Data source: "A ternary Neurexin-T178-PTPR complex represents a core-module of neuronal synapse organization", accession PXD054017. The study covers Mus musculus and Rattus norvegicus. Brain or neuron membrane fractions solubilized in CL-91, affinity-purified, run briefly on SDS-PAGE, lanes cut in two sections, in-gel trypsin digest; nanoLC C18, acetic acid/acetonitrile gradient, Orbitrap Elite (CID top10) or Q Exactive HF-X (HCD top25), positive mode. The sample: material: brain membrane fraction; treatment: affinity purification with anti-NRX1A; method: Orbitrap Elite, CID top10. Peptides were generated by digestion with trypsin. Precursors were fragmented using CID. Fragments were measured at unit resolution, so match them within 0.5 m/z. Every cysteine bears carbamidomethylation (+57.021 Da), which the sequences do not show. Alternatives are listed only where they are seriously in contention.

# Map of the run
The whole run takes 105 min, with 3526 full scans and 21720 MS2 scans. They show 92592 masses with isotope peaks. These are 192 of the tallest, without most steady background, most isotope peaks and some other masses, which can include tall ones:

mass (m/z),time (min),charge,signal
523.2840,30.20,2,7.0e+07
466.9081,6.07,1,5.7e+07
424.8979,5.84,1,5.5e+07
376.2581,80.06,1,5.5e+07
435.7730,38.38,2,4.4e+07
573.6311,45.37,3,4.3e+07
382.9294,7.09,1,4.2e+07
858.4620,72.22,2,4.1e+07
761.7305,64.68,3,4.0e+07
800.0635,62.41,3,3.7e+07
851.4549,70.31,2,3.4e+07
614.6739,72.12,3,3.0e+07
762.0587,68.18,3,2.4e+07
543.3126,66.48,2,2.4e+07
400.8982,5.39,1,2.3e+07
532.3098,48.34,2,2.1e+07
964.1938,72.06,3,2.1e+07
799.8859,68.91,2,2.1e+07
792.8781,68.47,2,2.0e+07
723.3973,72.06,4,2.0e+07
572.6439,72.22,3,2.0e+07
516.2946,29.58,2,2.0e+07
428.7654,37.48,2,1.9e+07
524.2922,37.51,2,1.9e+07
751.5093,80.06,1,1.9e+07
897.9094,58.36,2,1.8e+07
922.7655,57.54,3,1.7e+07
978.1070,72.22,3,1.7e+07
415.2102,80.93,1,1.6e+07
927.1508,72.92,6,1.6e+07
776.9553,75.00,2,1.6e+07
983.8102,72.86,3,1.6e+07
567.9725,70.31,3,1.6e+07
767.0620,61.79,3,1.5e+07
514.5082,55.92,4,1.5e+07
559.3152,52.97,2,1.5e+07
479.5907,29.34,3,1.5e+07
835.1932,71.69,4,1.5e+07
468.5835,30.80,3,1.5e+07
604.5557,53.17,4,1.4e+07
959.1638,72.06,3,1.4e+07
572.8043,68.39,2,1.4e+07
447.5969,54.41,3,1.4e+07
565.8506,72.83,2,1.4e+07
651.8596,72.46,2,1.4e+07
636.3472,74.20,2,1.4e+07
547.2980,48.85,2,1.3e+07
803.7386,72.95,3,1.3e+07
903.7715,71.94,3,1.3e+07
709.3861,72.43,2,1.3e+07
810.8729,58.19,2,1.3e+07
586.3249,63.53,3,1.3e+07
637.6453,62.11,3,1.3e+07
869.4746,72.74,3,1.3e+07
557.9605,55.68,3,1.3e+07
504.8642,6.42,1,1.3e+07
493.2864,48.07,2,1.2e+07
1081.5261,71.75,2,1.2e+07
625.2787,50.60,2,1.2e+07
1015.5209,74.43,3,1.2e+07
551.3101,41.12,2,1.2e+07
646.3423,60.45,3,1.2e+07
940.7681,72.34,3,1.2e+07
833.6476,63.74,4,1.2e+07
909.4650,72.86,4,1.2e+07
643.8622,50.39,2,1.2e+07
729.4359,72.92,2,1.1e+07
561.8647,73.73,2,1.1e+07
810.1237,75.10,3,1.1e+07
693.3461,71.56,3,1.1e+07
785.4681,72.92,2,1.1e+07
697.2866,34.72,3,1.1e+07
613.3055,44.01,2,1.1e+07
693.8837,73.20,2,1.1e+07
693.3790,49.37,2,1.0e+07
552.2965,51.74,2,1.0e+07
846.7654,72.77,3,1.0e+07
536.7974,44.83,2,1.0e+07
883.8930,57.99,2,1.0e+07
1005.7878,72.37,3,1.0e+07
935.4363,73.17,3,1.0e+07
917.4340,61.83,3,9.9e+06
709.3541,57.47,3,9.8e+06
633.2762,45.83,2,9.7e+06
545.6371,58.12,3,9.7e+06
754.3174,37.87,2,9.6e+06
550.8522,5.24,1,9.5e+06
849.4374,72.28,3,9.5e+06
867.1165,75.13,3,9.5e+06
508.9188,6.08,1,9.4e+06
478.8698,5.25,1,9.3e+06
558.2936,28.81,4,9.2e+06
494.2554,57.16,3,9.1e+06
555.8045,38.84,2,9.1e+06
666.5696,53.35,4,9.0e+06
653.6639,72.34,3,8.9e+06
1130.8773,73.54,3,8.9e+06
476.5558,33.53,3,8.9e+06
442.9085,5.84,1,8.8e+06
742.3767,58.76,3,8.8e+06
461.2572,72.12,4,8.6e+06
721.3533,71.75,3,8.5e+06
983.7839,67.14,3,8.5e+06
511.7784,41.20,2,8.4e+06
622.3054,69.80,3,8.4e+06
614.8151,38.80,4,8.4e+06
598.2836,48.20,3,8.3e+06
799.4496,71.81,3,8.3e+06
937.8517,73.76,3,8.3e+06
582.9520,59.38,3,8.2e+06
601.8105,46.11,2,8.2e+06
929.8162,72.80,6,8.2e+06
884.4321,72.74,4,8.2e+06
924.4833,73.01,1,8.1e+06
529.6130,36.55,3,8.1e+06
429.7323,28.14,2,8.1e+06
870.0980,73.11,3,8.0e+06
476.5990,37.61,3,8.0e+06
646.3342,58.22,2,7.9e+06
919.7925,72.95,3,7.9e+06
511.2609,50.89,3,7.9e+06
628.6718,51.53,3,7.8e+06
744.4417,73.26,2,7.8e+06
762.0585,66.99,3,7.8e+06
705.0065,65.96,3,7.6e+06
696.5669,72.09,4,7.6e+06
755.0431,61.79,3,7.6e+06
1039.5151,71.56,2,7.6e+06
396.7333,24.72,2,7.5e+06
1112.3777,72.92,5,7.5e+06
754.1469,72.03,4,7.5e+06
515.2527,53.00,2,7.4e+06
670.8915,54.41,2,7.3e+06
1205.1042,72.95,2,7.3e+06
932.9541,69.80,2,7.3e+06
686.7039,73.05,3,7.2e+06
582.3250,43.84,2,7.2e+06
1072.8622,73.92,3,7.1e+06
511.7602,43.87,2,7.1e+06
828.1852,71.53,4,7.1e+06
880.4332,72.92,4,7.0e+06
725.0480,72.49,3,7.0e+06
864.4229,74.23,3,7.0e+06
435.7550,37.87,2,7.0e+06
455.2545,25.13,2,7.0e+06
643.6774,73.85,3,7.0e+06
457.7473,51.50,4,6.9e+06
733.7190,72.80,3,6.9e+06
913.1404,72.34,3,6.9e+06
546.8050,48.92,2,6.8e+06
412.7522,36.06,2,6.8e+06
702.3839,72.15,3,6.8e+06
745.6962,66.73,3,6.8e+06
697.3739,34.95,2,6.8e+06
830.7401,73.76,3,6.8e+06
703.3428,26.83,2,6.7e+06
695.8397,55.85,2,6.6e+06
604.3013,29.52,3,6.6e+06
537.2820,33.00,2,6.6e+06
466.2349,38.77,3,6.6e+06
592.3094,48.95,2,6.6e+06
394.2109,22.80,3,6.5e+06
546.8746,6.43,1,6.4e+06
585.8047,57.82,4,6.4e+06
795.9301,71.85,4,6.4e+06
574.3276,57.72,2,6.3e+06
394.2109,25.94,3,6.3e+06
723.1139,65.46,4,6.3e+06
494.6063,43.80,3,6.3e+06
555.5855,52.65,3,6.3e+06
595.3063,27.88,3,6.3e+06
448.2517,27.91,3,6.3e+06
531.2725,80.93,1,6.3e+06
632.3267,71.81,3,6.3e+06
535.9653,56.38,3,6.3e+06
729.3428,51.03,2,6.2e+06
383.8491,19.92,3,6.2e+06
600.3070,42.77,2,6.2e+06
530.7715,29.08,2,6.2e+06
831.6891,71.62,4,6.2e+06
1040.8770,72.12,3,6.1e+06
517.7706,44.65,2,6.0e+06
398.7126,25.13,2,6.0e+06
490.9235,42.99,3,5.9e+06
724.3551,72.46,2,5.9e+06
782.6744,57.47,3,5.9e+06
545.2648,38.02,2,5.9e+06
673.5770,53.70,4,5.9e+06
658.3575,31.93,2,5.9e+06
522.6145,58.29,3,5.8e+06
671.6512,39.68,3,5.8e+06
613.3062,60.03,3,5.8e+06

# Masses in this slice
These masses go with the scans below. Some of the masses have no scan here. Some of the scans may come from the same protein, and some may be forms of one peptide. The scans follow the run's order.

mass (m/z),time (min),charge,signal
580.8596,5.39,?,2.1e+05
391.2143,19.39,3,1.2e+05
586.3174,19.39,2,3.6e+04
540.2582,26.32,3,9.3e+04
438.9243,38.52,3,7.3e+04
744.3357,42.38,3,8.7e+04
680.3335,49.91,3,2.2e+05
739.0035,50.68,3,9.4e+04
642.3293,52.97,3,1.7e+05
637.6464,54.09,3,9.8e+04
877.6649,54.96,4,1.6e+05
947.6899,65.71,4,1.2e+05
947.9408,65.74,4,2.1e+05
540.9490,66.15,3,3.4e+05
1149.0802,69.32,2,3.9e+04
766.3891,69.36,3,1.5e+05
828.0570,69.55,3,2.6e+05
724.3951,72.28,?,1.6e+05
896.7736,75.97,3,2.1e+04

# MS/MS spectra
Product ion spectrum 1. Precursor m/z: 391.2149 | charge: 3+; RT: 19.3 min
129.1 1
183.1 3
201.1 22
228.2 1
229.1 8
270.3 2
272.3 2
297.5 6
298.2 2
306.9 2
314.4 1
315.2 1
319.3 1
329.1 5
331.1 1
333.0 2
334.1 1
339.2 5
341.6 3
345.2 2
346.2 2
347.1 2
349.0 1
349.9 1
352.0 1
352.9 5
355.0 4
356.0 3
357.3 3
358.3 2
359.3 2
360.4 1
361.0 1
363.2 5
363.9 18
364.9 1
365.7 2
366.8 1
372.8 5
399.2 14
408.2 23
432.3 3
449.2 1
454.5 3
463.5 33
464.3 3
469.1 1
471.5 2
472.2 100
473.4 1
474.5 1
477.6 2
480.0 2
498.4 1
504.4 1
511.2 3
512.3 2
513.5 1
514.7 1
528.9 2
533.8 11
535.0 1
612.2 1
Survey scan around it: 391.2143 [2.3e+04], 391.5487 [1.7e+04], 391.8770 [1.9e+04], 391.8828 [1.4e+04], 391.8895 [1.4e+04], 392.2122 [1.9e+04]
Candidate peptides:
1) DLQASPKPTSK | 0.99
Protein: Signal-induced proliferation-associated 1-like protein 1 (Sipa1l1, Q8C0T5)
What each peak is: 201.1 (a2); 229.1 (b2); 339.2 (b3-H2O); 357.3 (b3); 363.9 (y7-H2O²⁺); 372.8 (y7²⁺); 399.2 (y8-H2O²⁺); 408.2 (y8²⁺); 432.3 (y4); 463.5 (y9-H2O²⁺); 472.2 (y9²⁺); 528.9 (y10²⁺)

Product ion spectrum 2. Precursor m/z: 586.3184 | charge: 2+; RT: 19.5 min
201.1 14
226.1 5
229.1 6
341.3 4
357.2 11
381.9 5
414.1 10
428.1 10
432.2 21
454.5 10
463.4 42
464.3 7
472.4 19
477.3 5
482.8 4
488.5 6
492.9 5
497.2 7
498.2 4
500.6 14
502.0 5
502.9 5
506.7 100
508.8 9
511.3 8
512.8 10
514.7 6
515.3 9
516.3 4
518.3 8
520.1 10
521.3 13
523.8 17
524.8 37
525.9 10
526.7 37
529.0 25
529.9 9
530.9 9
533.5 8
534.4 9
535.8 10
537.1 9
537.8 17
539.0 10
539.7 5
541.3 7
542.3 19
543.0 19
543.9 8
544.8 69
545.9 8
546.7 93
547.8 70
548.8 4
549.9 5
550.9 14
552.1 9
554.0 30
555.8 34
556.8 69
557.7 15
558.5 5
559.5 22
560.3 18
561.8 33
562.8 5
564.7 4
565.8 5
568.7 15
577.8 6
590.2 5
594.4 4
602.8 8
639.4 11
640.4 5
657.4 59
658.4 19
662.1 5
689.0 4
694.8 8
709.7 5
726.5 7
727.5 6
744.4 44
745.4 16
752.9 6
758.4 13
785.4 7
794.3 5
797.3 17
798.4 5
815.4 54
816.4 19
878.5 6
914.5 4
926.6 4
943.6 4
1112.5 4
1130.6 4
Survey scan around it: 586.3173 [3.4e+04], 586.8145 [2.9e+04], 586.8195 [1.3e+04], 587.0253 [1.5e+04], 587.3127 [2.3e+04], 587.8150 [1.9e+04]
The same neutral mass as scan 1, in a different charge state and at about the same time. Recurring here: that scan's b2, b3, y4, y9²⁺ and y10²⁺.
Candidate peptides:
1) DLQASPKPTSK | 0.99
Protein: Signal-induced proliferation-associated 1-like protein 1 (Sipa1l1, Q8C0T5)
What each peak is: 201.1 (a2); 229.1 (b2); 357.2 (b3); 428.1 (b4); 432.2 (y4); 472.4 (y9²⁺); 497.2 (b5-H2O); 515.3 (b5); 529.0 (y10²⁺); 542.3 (y5-H2O); 560.3 (y5); 657.4 (y6); 658.4 (y6 13C); 744.4 (y7); 745.4 (y7 13C); 815.4 (y8); 816.4 (y8 13C)

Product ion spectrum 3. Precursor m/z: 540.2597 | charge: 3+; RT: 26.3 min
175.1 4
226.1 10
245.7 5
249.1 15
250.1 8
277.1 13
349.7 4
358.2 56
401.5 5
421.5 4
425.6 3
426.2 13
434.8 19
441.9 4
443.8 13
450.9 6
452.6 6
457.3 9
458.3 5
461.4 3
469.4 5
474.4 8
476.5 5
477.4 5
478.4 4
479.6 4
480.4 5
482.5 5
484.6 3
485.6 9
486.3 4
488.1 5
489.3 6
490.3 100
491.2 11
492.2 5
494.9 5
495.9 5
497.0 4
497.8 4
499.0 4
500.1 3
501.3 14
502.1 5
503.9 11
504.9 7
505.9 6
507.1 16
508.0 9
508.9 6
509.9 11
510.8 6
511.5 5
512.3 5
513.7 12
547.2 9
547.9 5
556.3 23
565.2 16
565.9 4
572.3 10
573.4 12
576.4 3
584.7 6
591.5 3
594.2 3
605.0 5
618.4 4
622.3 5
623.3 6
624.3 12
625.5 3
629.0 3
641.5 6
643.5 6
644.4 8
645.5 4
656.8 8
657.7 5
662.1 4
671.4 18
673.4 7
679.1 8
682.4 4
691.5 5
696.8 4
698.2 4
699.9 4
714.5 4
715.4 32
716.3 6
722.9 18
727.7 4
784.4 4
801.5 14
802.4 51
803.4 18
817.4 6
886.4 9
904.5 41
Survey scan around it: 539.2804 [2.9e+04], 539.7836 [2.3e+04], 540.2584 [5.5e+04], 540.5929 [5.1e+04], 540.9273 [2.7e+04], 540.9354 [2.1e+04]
Candidate peptides:
1) SSYLHQTSPQPAM(+15.99)R | 0.99
Protein: Serine/threonine-protein kinase PAK 5 (Pak5, Q8C015)
What each peak is: 358.2 (y6²⁺); 490.3 (y4); 491.2 (y4 13C); 501.3 (b9²⁺); 556.3 (b10-H2O²⁺); 565.2 (b10²⁺); 618.4 (y5); 715.4 (y6); 722.9 (y12²⁺ or b13²⁺); 802.4 (y7); 803.4 (y7 13C); 817.4 (b7); 886.4 (b8-H2O or y8-NH3); 904.5 (b8)

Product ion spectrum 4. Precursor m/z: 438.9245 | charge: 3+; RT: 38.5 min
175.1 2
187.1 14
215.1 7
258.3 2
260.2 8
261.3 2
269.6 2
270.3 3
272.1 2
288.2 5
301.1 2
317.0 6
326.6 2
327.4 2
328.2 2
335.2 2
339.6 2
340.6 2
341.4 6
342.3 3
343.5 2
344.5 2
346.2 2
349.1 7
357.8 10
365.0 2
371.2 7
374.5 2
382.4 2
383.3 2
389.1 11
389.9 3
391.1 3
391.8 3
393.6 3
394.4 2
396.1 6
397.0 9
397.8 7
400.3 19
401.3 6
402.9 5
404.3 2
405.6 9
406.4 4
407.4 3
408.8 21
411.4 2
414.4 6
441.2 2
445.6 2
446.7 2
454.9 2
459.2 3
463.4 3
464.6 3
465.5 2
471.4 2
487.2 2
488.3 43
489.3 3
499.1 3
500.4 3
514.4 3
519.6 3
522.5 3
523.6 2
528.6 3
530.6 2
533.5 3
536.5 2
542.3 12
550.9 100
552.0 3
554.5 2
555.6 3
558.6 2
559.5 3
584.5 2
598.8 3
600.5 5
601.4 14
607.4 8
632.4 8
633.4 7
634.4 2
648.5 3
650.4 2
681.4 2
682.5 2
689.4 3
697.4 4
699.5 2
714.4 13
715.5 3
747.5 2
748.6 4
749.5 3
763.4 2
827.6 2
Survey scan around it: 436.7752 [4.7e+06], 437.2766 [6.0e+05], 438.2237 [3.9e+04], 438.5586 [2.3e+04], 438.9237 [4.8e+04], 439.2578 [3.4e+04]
Candidate peptides:
1) TLKQENIVELK | 0.90
What each peak is: 187.1 (a2); 215.1 (b2); 260.2 (y2); 357.8 (b6²⁺); 371.2 (y3-H2O); 389.1 (y3); 405.6 (y10³⁺ or b7-H2O²⁺); 488.3 (y4); 489.3 (y4 13C); 542.3 (y9-NH3²⁺ or y9-H2O²⁺); 550.9 (y9²⁺); 601.4 (y5); 714.4 (b6); 827.6 (b7)

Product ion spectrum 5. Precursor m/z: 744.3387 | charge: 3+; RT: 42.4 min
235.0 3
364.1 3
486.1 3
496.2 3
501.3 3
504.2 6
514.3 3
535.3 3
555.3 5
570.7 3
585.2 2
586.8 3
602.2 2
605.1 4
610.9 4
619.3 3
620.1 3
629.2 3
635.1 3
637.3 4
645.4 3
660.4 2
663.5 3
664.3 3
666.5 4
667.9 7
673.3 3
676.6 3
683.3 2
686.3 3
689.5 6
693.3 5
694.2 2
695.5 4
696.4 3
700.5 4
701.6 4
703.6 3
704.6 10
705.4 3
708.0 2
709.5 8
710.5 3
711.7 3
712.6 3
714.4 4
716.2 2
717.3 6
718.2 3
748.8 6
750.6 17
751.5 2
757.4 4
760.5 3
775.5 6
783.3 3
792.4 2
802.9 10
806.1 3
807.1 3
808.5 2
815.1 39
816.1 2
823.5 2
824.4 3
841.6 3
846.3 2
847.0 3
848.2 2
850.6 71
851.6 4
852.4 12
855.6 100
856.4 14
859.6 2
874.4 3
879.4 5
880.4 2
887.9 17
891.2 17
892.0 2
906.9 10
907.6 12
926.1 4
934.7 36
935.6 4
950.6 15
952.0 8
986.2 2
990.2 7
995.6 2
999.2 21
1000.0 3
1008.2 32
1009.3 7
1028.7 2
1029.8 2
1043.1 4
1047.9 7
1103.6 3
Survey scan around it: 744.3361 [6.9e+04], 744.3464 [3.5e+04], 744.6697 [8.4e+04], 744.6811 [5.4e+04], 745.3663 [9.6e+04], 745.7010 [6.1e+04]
Candidate peptides:
1) SEDSLADQM(+15.99)EPTCHLPAVSK | 0.99
Protein: Signal-induced proliferation-associated 1-like protein 1 (Sipa1l1, Q8C0T5)
What each peak is: 501.3 (y5); 815.1 (y14²⁺); 846.3 (b8); 850.6 (y15²⁺); 906.9 (y16²⁺); 950.6 (y17²⁺); 999.2 (y18-H2O²⁺ or b18²⁺); 1008.2 (y18²⁺)

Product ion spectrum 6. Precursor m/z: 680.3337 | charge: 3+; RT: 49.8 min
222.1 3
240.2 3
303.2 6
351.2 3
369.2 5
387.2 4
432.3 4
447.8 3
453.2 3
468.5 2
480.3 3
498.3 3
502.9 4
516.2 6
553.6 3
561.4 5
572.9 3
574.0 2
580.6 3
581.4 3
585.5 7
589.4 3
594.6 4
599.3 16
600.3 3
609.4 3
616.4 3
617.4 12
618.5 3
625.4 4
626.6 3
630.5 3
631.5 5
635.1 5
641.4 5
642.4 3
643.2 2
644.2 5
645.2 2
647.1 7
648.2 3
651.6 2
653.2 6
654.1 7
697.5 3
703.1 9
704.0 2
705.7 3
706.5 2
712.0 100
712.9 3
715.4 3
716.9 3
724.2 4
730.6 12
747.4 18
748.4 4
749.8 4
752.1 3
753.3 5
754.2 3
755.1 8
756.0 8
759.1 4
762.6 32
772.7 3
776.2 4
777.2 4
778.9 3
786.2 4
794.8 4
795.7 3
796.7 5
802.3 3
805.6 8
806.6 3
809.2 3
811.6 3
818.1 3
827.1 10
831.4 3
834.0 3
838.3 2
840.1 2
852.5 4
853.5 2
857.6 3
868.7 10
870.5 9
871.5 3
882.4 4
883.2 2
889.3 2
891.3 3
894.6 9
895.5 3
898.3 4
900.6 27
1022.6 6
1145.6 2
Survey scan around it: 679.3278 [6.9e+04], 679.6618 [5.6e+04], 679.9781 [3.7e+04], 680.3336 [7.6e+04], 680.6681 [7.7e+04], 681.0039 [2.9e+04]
Candidate peptides:
1) (-17.03)-QKFETPGVM(+15.99)QFSVEEKR | 0.99
Protein: 2-oxoglutarate dehydrogenase-like, mitochondrial (Ogdhl, B2RXT3)
What each peak is: 222.1 (b2-H2O); 240.2 (b2); 303.2 (y2); 387.2 (b3); 432.3 (y3); 498.3 (b4-H2O); 516.2 (b4); 561.4 (y4); 599.3 (b5-H2O); 617.4 (b5); 618.5 (b5 13C); 703.1 (y12-H2O²⁺); 712.0 (y12²⁺); 747.4 (y6); 748.4 (y6 13C); 762.6 (y13²⁺); 827.1 (y14²⁺); 868.7 (b15²⁺); 870.5 (b8); 871.5 (b8 13C); 894.6 (y7); 895.5 (y7 13C); 900.6 (y15²⁺); 1022.6 (y8); 1145.6 (b10)

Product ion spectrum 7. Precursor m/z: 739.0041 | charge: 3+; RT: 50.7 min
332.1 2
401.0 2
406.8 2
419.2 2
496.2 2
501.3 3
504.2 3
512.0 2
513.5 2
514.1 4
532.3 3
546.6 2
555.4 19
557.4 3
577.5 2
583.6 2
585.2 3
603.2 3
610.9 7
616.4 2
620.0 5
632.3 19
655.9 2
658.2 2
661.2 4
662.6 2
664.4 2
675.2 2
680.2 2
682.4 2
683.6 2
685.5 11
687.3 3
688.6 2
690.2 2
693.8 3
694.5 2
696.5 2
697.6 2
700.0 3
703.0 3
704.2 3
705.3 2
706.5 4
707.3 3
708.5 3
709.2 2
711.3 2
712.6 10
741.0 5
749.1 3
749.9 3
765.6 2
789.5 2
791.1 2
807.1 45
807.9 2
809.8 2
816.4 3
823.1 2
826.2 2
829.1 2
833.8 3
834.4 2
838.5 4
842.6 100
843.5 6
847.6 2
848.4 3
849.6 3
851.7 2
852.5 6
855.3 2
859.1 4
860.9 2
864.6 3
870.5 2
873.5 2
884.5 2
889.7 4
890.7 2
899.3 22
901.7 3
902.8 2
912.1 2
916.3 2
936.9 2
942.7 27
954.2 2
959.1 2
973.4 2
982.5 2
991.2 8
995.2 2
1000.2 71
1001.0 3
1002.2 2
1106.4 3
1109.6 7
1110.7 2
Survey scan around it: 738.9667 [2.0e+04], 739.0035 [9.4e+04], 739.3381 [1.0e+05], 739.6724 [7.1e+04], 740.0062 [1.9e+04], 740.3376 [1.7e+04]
Relative to scan 5, the neutral mass is about 16.00 Da lighter. The peaks in common include that scan's y5. Shifted by that mass, divided by the ion's charge: scan 5's y14²⁺ to 807.1, y15²⁺ to 842.6, y16²⁺ to 899.3, y17²⁺ to 942.7, y18²⁺ to 1000.2.
Candidate peptides:
1) SEDSLADQMEPTCHLPAVSK | 0.98
Protein: Signal-induced proliferation-associated 1-like protein 1 (Sipa1l1, Q8C0T5)
What each peak is: 501.3 (y5); 532.3 (b5); 555.4 (y10²⁺); 603.2 (b6); 685.5 (y12²⁺); 807.1 (y14²⁺); 842.6 (y15²⁺); 899.3 (y16²⁺); 942.7 (y17²⁺); 991.2 (y18-H2O²⁺ or b18²⁺); 1000.2 (y18²⁺); 1106.4 (b10); 1109.6 (y10); 1110.7 (y10 13C)

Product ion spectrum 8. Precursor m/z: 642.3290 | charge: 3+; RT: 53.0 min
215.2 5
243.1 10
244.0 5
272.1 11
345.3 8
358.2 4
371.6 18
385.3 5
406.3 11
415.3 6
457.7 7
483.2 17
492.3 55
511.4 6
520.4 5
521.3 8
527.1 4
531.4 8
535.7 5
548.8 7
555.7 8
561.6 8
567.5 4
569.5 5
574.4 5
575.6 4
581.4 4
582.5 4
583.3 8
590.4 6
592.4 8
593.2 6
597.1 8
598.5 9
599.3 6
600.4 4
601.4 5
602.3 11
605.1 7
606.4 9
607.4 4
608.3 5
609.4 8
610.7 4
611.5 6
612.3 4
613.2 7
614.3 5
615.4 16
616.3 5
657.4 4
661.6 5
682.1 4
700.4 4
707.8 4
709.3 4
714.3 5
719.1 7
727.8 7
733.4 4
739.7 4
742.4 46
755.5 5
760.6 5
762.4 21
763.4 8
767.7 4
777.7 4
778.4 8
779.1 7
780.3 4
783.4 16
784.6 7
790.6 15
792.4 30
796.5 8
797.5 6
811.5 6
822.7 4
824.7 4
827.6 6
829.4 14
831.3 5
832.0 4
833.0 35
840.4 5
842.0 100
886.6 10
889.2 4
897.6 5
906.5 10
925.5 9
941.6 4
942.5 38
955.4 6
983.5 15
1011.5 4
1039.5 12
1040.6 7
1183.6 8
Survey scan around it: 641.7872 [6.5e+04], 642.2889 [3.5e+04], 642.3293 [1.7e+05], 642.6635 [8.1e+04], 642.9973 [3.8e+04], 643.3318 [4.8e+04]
Candidate peptides:
1) LEVEDKDLPGSPNWVAR | 0.99
Protein: Cadherin-15 (Cdh15, P33146)
What each peak is: 215.2 (a2); 243.1 (b2); 345.3 (y3); 371.6 (y6²⁺); 492.3 (y9²⁺); 520.4 (b9²⁺); 531.4 (y4); 561.6 (y15³⁺); 583.3 (b11-H2O²⁺); 592.4 (b11²⁺); 606.4 (y11²⁺); 727.8 (y13²⁺); 742.4 (y6); 783.4 (y14-H2O²⁺); 792.4 (y14²⁺); 829.4 (y7 or b7); 833.0 (y15-H2O²⁺); 840.4 (b15²⁺); 842.0 (y15²⁺); 906.5 (y16²⁺); 925.5 (b8-NH3); 942.5 (b8); 983.5 (y9); 1039.5 (b9); 1040.6 (b9 13C); 1183.6 (b11)

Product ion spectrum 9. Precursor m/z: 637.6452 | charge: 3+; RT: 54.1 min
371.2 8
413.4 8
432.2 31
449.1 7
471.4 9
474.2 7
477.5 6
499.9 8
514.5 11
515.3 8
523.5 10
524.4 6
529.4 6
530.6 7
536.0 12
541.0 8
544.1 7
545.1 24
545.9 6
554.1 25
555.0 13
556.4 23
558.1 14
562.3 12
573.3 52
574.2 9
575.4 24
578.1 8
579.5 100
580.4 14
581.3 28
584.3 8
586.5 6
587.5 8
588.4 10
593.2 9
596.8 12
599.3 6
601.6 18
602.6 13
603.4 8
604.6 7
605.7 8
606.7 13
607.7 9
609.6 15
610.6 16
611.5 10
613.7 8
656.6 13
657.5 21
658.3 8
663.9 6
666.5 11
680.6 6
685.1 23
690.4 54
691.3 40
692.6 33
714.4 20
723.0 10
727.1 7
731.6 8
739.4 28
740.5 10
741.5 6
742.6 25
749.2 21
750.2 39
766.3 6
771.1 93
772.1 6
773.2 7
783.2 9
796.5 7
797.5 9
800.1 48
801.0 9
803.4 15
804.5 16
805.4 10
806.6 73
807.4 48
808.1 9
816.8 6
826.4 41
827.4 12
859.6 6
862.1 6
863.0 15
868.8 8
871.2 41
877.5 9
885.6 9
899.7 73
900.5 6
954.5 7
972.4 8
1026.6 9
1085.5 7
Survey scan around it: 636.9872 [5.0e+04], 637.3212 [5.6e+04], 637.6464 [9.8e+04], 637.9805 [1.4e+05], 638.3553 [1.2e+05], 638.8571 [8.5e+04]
Candidate peptides:
1) IGEAGDDKVSISCFGSLR | 0.99
Protein: ubiquitinyl hydrolase 1 (Usp31, E9Q6Y8)
What each peak is: 371.2 (b4); 432.2 (y4); 579.5 (y5); 580.4 (y5 13C); 685.1 (y12²⁺); 739.4 (y6); 742.6 (y13²⁺); 771.1 (y14²⁺); 806.6 (y15²⁺); 826.4 (y7); 827.4 (y7 13C); 871.2 (y16²⁺); 899.7 (y17²⁺); 954.5 (b10-H2O); 972.4 (b10); 1026.6 (y9); 1085.5 (b11)

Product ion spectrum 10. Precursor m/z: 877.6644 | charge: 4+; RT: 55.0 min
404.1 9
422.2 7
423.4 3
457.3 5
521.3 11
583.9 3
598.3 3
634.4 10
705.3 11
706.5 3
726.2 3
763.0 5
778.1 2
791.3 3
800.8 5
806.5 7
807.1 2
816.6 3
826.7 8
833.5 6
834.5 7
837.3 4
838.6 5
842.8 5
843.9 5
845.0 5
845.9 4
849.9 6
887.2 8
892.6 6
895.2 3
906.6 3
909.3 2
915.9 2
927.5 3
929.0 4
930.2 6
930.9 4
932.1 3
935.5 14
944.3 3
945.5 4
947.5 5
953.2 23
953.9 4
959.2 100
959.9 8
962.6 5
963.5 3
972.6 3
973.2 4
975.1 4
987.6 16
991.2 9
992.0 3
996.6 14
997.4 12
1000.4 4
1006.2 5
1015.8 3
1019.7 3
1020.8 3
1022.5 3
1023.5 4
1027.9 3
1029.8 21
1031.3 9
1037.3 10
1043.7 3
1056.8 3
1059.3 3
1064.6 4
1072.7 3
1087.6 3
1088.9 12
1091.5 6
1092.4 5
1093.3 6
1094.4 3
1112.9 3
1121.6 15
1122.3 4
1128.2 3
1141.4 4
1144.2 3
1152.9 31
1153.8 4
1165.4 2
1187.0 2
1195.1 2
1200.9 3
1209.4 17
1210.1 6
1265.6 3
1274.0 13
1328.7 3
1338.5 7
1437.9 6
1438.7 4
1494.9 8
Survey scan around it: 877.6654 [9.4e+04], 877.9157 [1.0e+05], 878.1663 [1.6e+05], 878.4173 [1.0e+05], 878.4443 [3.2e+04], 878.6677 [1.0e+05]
Candidate peptides:
1) ASFFAASDENHRPLSAASNSDQLEEQALVQM(+15.99)K | 0.99
Protein: Signal-induced proliferation-associated 1-like protein 1 (Sipa1l1, Q8C0T5)
What each peak is: 404.1 (y3-H2O); 422.2 (y3); 521.3 (y4); 634.4 (y5); 705.3 (y6); 706.5 (y6 13C); 833.5 (y7); 935.5 (b26³⁺); 959.2 (b27³⁺); 962.6 (y8); 963.5 (y8 13C); 987.6 (b19²⁺); 996.6 (b28³⁺); 1029.8 (b29³⁺); 1031.3 (b20²⁺ or y19-NH3²⁺); 1088.9 (b21²⁺); 1091.5 (y9); 1092.4 (y9 13C); 1121.6 (b31³⁺); 1152.9 (b22²⁺); 1209.4 (b23²⁺); 1274.0 (b24²⁺)

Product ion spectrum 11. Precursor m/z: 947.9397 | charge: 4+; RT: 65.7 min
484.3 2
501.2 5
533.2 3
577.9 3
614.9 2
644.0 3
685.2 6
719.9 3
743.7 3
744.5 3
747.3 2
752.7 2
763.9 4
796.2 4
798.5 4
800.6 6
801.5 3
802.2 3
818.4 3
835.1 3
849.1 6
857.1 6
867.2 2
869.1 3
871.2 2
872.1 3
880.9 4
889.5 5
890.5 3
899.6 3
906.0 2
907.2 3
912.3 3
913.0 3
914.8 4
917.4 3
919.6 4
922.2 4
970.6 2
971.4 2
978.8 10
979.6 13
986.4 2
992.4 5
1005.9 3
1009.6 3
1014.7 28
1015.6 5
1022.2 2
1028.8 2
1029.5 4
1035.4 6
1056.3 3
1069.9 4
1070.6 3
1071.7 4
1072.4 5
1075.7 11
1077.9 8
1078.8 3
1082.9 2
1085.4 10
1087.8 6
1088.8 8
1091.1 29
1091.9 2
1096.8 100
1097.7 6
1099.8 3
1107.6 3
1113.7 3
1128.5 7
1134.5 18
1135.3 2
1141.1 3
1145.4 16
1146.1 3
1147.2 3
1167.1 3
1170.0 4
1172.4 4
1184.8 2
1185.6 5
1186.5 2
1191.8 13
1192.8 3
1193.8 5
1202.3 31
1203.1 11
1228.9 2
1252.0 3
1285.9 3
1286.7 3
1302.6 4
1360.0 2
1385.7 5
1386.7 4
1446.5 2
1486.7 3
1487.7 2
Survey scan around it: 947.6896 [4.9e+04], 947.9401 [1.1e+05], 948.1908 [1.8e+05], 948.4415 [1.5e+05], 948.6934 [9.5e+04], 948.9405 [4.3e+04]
Candidate peptides:
1) DTGNIGQERVDTVNNM(+15.99)ADELIN(+0.98)SGHSDAATIAEWK | 0.30
2) DTGNIGQERVDTVNN(+0.98)M(+15.99)ADELINSGHSDAATIAEWK | 0.25
3) DTGNIGQERVDTVNNM(+15.99)ADELINSGHSDAATIAEWK at M+1 | 0.20
4) DTGNIGQERVDTVN(+0.98)NM(+15.99)ADELINSGHSDAATIAEWK | 0.15
Protein: Spectrin beta chain, non-erythrocytic 1 (Sptbn1, Q62261)
What each peak is (best match): 501.2 (b5); 533.2 (y4); 747.3 (y6); 818.4 (y7); 889.5 (y8); 890.5 (y8 13C); 971.4 (b9); 979.6 (y18²⁺); 1014.7 (y19²⁺ or b29³⁺); 1070.6 (b10); 1077.9 (y29³⁺); 1088.8 (y20²⁺); 1096.8 (y30³⁺); 1134.5 (y31³⁺); 1145.4 (y21²⁺); 1185.6 (b11); 1186.5 (b11 13C); 1191.8 (y33³⁺); 1202.3 (y22²⁺); 1286.7 (b12); 1385.7 (b13); 1386.7 (b13 13C)

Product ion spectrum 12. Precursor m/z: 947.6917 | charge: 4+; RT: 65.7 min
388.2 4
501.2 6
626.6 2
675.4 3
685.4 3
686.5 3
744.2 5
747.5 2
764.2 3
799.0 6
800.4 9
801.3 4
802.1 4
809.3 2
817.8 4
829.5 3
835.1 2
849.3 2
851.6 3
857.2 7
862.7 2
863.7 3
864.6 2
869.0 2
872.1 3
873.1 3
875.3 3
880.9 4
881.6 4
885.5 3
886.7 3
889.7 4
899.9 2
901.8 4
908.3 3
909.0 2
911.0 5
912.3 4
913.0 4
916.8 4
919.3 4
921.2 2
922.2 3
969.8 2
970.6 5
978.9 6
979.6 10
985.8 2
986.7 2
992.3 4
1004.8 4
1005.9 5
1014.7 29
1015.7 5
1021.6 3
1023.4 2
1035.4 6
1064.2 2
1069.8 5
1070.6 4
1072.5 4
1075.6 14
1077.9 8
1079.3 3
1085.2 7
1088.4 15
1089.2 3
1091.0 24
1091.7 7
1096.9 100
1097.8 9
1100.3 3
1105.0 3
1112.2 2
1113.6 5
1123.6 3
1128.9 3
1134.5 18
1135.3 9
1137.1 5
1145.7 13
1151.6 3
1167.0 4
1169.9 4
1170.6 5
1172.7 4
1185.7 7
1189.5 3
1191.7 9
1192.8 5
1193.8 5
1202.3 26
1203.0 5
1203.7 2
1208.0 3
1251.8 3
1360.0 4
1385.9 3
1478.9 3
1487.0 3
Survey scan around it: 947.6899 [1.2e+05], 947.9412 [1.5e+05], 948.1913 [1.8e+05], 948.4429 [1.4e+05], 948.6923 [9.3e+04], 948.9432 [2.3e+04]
Candidate peptides:
1) DTGNIGQERVDTVNNM(+15.99)ADELINSGHSDAATIAEWK | 0.99
Protein: Spectrin beta chain, non-erythrocytic 1 (Sptbn1, Q62261)
What each peak is: 388.2 (b4); 501.2 (b5); 686.5 (b7); 747.5 (y6); 800.4 (y7-H2O or y15²⁺); 1014.7 (y19²⁺ or b29³⁺); 1077.9 (y29³⁺); 1088.4 (y20²⁺); 1091.0 (y30-H2O³⁺ or y30-NH3³⁺); 1091.7 (y10); 1096.9 (y30³⁺); 1134.5 (y31³⁺); 1185.7 (b11); 1191.7 (y33³⁺); 1202.3 (y22²⁺); 1385.9 (b13)

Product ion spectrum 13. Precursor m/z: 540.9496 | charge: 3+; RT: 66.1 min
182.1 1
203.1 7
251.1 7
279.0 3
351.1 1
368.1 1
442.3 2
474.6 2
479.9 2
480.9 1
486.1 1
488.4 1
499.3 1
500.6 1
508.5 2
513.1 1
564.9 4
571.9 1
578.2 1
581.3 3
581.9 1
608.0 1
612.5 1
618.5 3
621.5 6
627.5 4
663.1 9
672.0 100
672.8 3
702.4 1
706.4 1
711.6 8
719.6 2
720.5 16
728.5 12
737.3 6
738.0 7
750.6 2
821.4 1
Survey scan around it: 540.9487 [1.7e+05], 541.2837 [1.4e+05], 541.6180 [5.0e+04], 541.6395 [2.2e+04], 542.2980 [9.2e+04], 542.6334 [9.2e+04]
Candidate peptides:
1) FMTLLGHSRPIWY | 0.99
Protein: 2-oxoglutarate dehydrogenase-like, mitochondrial (Ogdhl, B2RXT3)
What each peak is: 279.0 (b2); 564.9 (y9²⁺); 621.5 (y10²⁺); 627.5 (b11²⁺); 663.1 (b6); 672.0 (y11²⁺); 711.6 (b12-H2O²⁺ or b12-NH3²⁺); 720.5 (b12²⁺); 728.5 (y12-H2O²⁺ or y12-NH3²⁺); 737.3 (y12²⁺)

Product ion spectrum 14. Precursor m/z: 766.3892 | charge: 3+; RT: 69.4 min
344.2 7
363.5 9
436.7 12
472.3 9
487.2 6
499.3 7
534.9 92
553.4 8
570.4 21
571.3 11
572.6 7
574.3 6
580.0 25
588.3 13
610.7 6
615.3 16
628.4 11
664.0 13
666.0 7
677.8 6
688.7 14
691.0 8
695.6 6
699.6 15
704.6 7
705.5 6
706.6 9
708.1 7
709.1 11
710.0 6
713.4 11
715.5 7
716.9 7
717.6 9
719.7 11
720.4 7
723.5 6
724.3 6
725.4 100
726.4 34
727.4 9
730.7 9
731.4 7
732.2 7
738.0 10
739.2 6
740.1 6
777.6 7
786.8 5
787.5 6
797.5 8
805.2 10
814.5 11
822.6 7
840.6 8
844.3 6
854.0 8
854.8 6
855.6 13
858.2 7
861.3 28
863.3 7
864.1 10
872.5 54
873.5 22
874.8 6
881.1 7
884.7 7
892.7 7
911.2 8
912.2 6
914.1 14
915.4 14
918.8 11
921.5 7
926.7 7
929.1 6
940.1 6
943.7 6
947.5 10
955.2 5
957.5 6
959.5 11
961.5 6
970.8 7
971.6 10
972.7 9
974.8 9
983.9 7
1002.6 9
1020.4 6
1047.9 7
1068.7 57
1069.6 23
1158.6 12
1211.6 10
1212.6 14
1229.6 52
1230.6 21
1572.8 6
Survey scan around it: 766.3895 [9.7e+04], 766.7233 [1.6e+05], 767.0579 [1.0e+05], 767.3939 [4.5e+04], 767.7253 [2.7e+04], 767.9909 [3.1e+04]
Candidate peptides:
1) VSVWVQDTNEAPVFPENPLR | 0.99
Protein: Cadherin-15 (Cdh15, P33146)
What each peak is: 436.7 (y7²⁺); 472.3 (b4); 499.3 (y4); 534.9 (y9²⁺); 553.4 (b5-H2O); 570.4 (y10²⁺); 580.0 (b10²⁺); 615.3 (b11²⁺); 628.4 (y5); 664.0 (b12²⁺); 699.6 (b6); 713.4 (b13²⁺); 725.4 (y6); 726.4 (y6 13C); 797.5 (b7-NH3); 814.5 (b7); 864.1 (y15²⁺); 872.5 (y7); 873.5 (y7 13C); 915.4 (b8); 971.6 (y8); 1068.7 (y9); 1069.6 (y9 13C); 1158.6 (b10); 1211.6 (b11-H2O); 1212.6 (b11-NH3); 1229.6 (b11); 1230.6 (b11 13C); 1572.8 (b14)

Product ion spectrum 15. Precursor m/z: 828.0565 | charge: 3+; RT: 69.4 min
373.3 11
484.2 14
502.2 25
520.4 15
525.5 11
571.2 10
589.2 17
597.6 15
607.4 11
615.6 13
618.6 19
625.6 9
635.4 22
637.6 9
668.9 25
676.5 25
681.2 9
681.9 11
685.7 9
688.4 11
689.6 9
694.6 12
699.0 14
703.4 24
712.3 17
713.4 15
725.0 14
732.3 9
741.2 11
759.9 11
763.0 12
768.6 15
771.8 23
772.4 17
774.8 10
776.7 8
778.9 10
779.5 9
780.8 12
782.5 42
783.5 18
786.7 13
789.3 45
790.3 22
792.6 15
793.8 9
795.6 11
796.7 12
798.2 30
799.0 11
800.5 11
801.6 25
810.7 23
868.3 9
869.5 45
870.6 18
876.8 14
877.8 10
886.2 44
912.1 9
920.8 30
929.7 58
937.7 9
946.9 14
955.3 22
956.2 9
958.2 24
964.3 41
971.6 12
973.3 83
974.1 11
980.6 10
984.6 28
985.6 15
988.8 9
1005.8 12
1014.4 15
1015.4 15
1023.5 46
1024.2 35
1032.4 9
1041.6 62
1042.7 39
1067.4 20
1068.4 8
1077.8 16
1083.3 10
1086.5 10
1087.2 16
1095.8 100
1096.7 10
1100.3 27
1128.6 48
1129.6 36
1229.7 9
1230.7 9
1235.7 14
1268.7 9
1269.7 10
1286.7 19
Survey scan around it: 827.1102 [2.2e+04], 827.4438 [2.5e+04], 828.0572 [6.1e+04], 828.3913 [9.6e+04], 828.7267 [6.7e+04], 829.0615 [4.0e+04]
Candidate peptides:
1) EYGSTSSIDKQGTSGDSFFDLLK | 0.99
Protein: Signal-induced proliferation-associated 1-like protein 1 (Sipa1l1, Q8C0T5)
What each peak is: 373.3 (y3); 615.6 (y11²⁺); 635.4 (y5); 712.3 (b7); 782.5 (y6); 783.5 (y6 13C); 869.5 (y7); 870.6 (y7 13C); 886.2 (y16²⁺); 929.7 (y17²⁺); 973.3 (y18²⁺); 984.6 (y8); 985.6 (y8 13C); 1023.5 (y19²⁺); 1041.6 (y9); 1042.7 (y9 13C); 1095.8 (y21²⁺); 1128.6 (y10); 1129.6 (y10 13C); 1229.7 (y11); 1286.7 (y12)

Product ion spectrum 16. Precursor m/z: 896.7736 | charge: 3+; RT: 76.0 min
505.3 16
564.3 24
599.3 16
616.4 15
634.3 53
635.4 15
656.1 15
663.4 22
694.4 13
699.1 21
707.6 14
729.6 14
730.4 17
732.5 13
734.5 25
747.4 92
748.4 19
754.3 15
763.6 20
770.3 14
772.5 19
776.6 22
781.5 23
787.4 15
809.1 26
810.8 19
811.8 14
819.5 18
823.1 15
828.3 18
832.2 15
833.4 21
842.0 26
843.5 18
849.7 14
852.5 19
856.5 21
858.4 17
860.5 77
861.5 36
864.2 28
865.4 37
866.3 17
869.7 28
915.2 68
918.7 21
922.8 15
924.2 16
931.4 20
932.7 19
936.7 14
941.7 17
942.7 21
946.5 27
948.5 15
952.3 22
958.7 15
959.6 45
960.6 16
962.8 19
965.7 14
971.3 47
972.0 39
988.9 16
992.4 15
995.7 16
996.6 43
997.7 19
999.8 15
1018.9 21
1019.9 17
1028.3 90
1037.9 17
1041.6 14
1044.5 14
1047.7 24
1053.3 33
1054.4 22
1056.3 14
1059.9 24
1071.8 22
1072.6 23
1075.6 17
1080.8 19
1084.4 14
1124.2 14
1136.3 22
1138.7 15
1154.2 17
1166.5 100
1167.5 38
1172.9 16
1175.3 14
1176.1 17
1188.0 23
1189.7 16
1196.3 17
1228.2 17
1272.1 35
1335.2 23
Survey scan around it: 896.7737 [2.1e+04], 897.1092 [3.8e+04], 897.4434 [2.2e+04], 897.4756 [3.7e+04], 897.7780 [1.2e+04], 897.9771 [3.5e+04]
Candidate peptides:
1) AM(+15.99)EFDCLLGISSEFIVLIEQETK | 0.90
Protein: Signal-induced proliferation-associated 1-like protein 1 (Sipa1l1, Q8C0T5)
What each peak is: 505.3 (y4); 634.3 (y5); 635.4 (y5 13C); 730.4 (y6-NH3); 747.4 (y6); 748.4 (y6 13C); 770.3 (b6); 843.5 (y7-NH3); 860.5 (y7); 861.5 (y7 13C); 865.4 (b15²⁺ or b7-H2O); 915.2 (b16²⁺); 959.6 (y8); 960.6 (y8 13C); 971.3 (b17²⁺); 996.6 (b8); 997.7 (b8 13C); 1028.3 (b18²⁺); 1072.6 (y9); 1166.5 (b10); 1167.5 (b10 13C); 1272.1 (b22²⁺)

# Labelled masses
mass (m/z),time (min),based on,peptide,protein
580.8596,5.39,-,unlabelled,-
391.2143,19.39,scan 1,DLQASPKPTSK,Sipa1l1
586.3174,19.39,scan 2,DLQASPKPTSK,Sipa1l1
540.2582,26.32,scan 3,SSYLHQTSPQPAM(+15.99)R,Pak5
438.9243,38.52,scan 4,TLKQENIVELK,-
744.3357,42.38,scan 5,SEDSLADQM(+15.99)EPTCHLPAVSK,Sipa1l1
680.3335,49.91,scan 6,(-17.03)-QKFETPGVM(+15.99)QFSVEEKR,Ogdhl
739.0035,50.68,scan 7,SEDSLADQMEPTCHLPAVSK,Sipa1l1
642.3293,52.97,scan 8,LEVEDKDLPGSPNWVAR,Cdh15
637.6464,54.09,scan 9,IGEAGDDKVSISCFGSLR,Usp31
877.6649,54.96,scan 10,ASFFAASDENHRPLSAASNSDQLEEQALVQM(+15.99)K,Sipa1l1
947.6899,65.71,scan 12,DTGNIGQERVDTVNNM(+15.99)ADELINSGHSDAATIAEWK,Sptbn1
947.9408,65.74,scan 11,DTGNIGQERVDTVNNM(+15.99)ADELIN(+0.98)SGHSDAATIAEWK (modification uncertain),Sptbn1
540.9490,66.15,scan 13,FMTLLGHSRPIWY,Ogdhl
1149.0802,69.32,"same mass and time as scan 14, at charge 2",VSVWVQDTNEAPVFPENPLR,Cdh15
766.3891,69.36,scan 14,VSVWVQDTNEAPVFPENPLR,Cdh15
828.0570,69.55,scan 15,EYGSTSSIDKQGTSGDSFFDLLK,Sipa1l1
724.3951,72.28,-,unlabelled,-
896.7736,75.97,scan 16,AM(+15.99)EFDCLLGISSEFIVLIEQETK,Sipa1l1

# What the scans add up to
- Scans 1, 2, 5, 7, 10, 15 and 16: 5 peptides of Signal-induced proliferation-associated 1-like protein 1 (Sipa1l1, Q8C0T5). These scans cover residues 205-227, 871-893, 1207-1226, 1503-1513 and 1673-1704 of its 1782 residues.
- Scans 6 and 13: 2 peptides of 2-oxoglutarate dehydrogenase-like, mitochondrial (Ogdhl, B2RXT3). These scans cover residues 223-239 and 959-971 of its 1010 residues.
- Scans 8 and 14: 2 peptides of Cadherin-15 (Cdh15, P33146). These scans cover residues 280-296 and 361-380 of its 784 residues.